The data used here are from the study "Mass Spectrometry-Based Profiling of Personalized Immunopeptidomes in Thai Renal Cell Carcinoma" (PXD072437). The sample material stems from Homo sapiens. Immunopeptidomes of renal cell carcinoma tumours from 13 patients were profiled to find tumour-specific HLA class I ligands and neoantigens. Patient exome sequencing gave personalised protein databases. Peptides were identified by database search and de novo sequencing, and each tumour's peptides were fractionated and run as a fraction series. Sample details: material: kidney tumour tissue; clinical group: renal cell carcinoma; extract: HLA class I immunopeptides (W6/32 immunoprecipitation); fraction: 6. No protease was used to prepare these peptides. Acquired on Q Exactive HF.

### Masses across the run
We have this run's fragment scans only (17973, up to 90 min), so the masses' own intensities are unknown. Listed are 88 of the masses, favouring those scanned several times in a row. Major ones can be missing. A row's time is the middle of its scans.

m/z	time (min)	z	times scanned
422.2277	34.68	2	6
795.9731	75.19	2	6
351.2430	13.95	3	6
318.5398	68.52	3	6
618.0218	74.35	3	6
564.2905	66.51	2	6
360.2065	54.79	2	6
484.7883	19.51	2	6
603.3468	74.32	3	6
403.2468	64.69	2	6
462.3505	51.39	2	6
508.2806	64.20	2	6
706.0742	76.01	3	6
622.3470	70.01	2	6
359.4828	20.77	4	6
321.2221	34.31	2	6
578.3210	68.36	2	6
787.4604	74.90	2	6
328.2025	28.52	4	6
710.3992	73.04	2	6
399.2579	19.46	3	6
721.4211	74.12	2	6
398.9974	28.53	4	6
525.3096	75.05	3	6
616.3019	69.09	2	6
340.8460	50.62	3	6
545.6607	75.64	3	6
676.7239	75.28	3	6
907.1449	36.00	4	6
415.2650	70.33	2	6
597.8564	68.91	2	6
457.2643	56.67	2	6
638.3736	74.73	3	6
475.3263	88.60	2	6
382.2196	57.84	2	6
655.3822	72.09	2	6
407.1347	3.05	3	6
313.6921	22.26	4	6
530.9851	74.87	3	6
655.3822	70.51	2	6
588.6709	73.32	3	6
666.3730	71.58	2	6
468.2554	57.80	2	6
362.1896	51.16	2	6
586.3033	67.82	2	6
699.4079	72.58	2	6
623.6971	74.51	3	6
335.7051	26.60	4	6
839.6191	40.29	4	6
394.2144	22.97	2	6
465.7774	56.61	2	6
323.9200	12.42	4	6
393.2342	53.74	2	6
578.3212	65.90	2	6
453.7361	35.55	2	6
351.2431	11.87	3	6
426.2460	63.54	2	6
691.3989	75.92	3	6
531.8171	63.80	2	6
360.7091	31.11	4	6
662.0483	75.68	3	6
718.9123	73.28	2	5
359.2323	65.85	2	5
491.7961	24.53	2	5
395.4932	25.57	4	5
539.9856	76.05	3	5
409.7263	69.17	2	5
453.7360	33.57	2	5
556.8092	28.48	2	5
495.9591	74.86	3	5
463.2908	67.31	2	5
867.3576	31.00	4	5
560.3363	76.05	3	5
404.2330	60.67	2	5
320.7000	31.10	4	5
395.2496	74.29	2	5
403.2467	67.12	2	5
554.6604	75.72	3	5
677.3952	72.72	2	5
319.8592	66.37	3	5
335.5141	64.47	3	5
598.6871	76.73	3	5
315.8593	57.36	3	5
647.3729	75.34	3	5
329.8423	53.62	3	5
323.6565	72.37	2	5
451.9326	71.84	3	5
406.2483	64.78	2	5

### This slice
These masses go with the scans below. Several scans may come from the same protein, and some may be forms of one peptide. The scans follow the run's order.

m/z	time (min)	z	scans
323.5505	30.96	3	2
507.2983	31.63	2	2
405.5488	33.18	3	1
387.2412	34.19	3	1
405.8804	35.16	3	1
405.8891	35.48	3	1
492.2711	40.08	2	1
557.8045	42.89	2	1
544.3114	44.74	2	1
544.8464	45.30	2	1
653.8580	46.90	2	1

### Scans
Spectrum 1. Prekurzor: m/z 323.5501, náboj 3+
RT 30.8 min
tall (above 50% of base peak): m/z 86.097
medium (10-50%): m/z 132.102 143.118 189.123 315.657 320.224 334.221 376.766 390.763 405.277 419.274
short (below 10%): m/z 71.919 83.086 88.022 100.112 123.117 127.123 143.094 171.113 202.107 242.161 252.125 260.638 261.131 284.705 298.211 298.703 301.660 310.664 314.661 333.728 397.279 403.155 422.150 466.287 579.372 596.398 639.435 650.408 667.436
Peptide matches:
1. RRLGLALGL (98%)
Protein: Reticulocalbin-1 (RCN1, Q15293)
Explained peaks:
132.10: y(1)+
189.12: y(2)+
242.16: b(4)++
596.40: b(5)+
298.70: b(5)++
667.44: b(6)+
334.22: b(6)++
390.76: b(7)++
419.27: b(8)++
171.11: y(2)-H2O+
466.29: b(4)-NH3+
579.37: b(5)-NH3+
650.41: b(6)-NH3+
298.21: internal LAL
86.10: imm. L/I

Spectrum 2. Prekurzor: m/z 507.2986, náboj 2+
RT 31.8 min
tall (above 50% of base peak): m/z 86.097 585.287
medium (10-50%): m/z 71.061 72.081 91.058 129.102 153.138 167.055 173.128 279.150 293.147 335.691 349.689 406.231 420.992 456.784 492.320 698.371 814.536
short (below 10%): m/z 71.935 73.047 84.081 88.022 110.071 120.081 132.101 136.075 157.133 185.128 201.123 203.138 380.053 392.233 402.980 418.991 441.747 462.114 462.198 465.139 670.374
Peptide matches:
1. GRSFHILAI (95%)
Protein: Nucleoporin SEH1 (SEH1L, Q96EE3)
Explained peaks:
132.10: y(1)+
203.14: y(2)+
585.29: b(5)+
293.15: b(5)++
698.37: b(6)+
349.69: b(6)++
406.23: b(7)++
441.75: b(8)++
185.13: y(2)-H2O+
670.37: a(6)+
86.10: imm. L/I
110.07: imm. H
120.08: imm. F

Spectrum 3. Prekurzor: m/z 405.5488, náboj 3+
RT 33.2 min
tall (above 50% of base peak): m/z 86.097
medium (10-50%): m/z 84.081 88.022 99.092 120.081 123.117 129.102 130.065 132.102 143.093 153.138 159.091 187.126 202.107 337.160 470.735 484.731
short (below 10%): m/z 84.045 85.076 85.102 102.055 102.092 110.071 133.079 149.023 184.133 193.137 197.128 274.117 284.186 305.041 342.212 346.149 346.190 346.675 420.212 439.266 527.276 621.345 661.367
Peptide matches:
1. KQLNHFWEI (85%)
Protein: X-ray repair cross-complementing protein 5 (XRCC5, P13010)
Explained peaks:
132.10: y(1)+
621.35: b(5)+
470.74: y(7)-H2O++
120.08: b(2)-H2O++
84.05: imm. E-H2O
84.08: imm. K-NH3
86.10: imm. L/I
102.06: imm. E
110.07: imm. H
159.09: imm. W

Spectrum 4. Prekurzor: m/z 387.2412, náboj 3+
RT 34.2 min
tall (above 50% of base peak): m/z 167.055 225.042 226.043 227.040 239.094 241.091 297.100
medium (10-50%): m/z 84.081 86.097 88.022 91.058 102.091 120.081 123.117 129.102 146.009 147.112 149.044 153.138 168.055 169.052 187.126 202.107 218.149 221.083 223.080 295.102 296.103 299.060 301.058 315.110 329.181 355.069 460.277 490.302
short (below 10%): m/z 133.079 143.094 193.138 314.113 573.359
Peptide matches:
1. KTLFPLIEAK (99%)
Protein: X-ray repair cross-complementing protein 5 (XRCC5, P13010)
Explained peaks:
147.11: y(1)+
218.15: y(2)+
460.28: y(4)+
573.36: y(5)+
490.30: b(4)+
129.10: y(1)-H2O+
329.18: y(3)-H2O+
84.08: imm. K-NH3
86.10: imm. L/I
120.08: imm. F

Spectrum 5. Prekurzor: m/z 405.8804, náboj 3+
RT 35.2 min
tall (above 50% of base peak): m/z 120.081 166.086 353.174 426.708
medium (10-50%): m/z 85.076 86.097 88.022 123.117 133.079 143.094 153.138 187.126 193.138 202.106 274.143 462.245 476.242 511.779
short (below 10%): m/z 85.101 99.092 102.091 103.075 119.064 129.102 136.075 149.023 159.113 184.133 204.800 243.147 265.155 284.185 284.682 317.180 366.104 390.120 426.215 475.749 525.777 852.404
Peptide matches:
1. RRYNDFVVF (95%)
Protein: Sorting nexin-8 (SNX8, Q9Y5X2)
Explained peaks:
166.09: y(1)+
265.16: y(2)+
353.17: b(5)++
852.40: b(6)+
426.71: b(6)++
476.24: b(7)++
525.78: b(8)++
120.08: imm. F
136.08: imm. Y

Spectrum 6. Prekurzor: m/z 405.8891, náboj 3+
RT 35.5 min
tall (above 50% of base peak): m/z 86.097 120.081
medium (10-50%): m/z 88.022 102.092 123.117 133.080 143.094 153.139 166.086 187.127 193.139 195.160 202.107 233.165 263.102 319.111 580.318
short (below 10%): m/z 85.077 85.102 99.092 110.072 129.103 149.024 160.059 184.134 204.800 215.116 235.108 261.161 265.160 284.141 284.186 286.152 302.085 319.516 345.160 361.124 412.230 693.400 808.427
Peptide matches:
1. FIFDLPAHQK (99%)
Protein: Guanylate-binding protein 5 (GBP5, Q96PP8)
Explained peaks:
412.23: y(3)+
580.32: y(5)+
693.40: y(6)+
808.43: y(7)+
261.16: b(2)+
129.10: y(1)-H2O+
233.17: a(2)+
86.10: imm. L/I
110.07: imm. H
120.08: imm. F

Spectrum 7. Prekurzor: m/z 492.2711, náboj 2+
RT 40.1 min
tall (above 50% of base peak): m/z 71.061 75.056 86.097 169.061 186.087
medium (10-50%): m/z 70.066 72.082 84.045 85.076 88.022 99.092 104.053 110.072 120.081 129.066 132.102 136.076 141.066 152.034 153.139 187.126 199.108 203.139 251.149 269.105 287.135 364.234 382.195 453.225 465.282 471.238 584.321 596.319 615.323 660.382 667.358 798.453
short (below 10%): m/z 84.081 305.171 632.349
Peptide matches:
1. GQTLLHMAI (99%)
Protein: Rabankyrin-5 (ANKFY1, Q9P2R3)
Explained peaks:
132.10: y(1)+
203.14: y(2)+
471.24: y(4)+
584.32: y(5)+
798.45: y(7)+
186.09: b(2)+
287.14: b(3)+
453.23: y(4)-H2O+
169.06: b(2)-NH3+
632.35: b(6)-H2O+
382.20: b(7)-H2O++
251.15: internal LH
269.11: internal HM
364.23: internal LLH
465.28: internal TLLH
84.05: imm. Q-NH3
86.10: imm. L/I
104.05: imm. M
110.07: imm. H

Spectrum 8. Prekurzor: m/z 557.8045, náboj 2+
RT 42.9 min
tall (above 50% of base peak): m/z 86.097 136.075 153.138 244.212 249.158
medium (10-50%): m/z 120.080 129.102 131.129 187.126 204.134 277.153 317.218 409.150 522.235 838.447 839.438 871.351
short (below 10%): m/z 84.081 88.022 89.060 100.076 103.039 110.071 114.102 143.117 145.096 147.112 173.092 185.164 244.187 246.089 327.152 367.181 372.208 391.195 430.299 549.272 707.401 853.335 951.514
Peptide matches:
1. YIMNYIIGK (99%)
Protein: PAT complex subunit CCDC47 (CCDC47, Q96A33)
Explained peaks:
147.11: y(1)+
204.13: y(2)+
317.22: y(3)+
430.30: y(4)+
707.40: y(6)+
838.45: y(7)+
951.51: y(8)+
277.15: b(2)+
522.24: b(4)+
129.10: y(1)-H2O+
249.16: a(2)+
246.09: internal MN
391.20: internal NYI
409.15: internal MNY
84.08: imm. K-NH3
86.10: imm. L/I
136.08: imm. Y

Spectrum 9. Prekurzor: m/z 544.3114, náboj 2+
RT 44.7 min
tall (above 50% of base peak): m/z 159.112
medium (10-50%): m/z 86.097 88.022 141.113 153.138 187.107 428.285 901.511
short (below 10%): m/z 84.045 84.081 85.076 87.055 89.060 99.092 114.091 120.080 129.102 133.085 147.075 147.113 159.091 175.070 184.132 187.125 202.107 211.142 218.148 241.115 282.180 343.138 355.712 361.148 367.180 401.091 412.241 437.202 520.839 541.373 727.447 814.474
Peptide matches:
1. SVSSWLPLAK (99%)
Protein: Alpha- and gamma-adaptin-binding protein p34 (AAGAB, Q6PD74)
Explained peaks:
147.11: y(1)+
218.15: y(2)+
428.29: y(4)+
541.37: y(5)+
727.45: y(6)+
814.47: y(7)+
901.51: y(8)+
187.11: b(2)+
129.10: y(1)-H2O+
355.71: y(6)-NH3++
159.11: a(2)+
147.08: internal SS-CO
175.07: internal SS
211.14: internal LP
282.18: internal PLA
343.14: internal SSW-H2O
361.15: internal SSW
84.08: imm. K-NH3
86.10: imm. L/I
159.09: imm. W

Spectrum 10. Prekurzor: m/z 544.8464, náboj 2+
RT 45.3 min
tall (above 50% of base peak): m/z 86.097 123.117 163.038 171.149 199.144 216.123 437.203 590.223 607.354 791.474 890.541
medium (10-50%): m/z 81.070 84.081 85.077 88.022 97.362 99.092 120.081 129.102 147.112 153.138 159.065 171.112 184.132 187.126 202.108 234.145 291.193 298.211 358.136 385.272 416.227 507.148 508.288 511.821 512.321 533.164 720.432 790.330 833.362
Peptide matches:
1. VVVAIVGLYR (99%)
Protein: Guanylate-binding protein 5 (GBP5, Q96PP8) (or a close relative)
Explained peaks:
508.29: y(4)+
607.35: y(5)+
720.43: y(6)+
791.47: y(7)+
890.54: y(8)+
199.14: b(2)+
298.21: b(3)+
171.15: a(2)+
86.10: imm. L/I

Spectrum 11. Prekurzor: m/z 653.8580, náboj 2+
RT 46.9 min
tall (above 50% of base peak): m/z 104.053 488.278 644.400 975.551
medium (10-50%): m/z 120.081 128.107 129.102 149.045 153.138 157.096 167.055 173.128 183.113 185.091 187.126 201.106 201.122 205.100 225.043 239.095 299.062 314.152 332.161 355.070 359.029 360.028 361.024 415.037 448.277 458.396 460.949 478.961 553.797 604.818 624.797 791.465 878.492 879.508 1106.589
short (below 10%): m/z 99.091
Peptide matches:
1. VTMPSFPVSTLK (98%)
Protein: Max-binding protein MNT (MNT, Q99583)
Explained peaks:
448.28: y(4)+
644.40: y(6)+
791.47: y(7)+
878.49: y(8)+
975.55: y(9)+
488.28: y(9)++
1106.59: y(10)+
553.80: y(10)++
201.12: b(2)+
332.16: b(3)+
129.10: y(1)-H2O+
183.11: b(2)-H2O+
314.15: b(3)-H2O+
173.13: a(2)+
157.10: internal PS-CO
185.09: internal PS
104.05: imm. M
120.08: imm. F

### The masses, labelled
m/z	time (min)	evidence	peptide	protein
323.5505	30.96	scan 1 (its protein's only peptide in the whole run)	RRLGLALGL	RCN1 (rests on one peptide)
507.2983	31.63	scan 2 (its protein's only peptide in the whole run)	GRSFHILAI	SEH1L (rests on one peptide)
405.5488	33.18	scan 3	KQLNHFWEI	XRCC5
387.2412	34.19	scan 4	KTLFPLIEAK	XRCC5
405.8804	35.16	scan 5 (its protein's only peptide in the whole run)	RRYNDFVVF	SNX8 (rests on one peptide)
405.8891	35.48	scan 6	FIFDLPAHQK	GBP5
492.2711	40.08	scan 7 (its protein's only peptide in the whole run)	GQTLLHMAI	ANKFY1 (rests on one peptide)
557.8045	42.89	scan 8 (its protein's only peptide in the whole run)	YIMNYIIGK	CCDC47 (rests on one peptide)
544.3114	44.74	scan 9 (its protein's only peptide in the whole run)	SVSSWLPLAK	AAGAB (rests on one peptide)
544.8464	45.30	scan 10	VVVAIVGLYR	GBP5 (or a close relative)
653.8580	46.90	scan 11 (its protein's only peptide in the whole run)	VTMPSFPVSTLK	MNT (rests on one peptide)

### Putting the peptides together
- Scans 3 and 4: 2 peptides of X-ray repair cross-complementing protein 5 (XRCC5, P13010). These scans cover residues 534-543 and 669-677 of its 732 residues.
- Scans 6 and 10: 2 peptides of Guanylate-binding protein 5 (GBP5, Q96PP8). These scans cover residues 39-48 and 234-243 of its 586 residues. 1 of the peptides could also come from a close relative.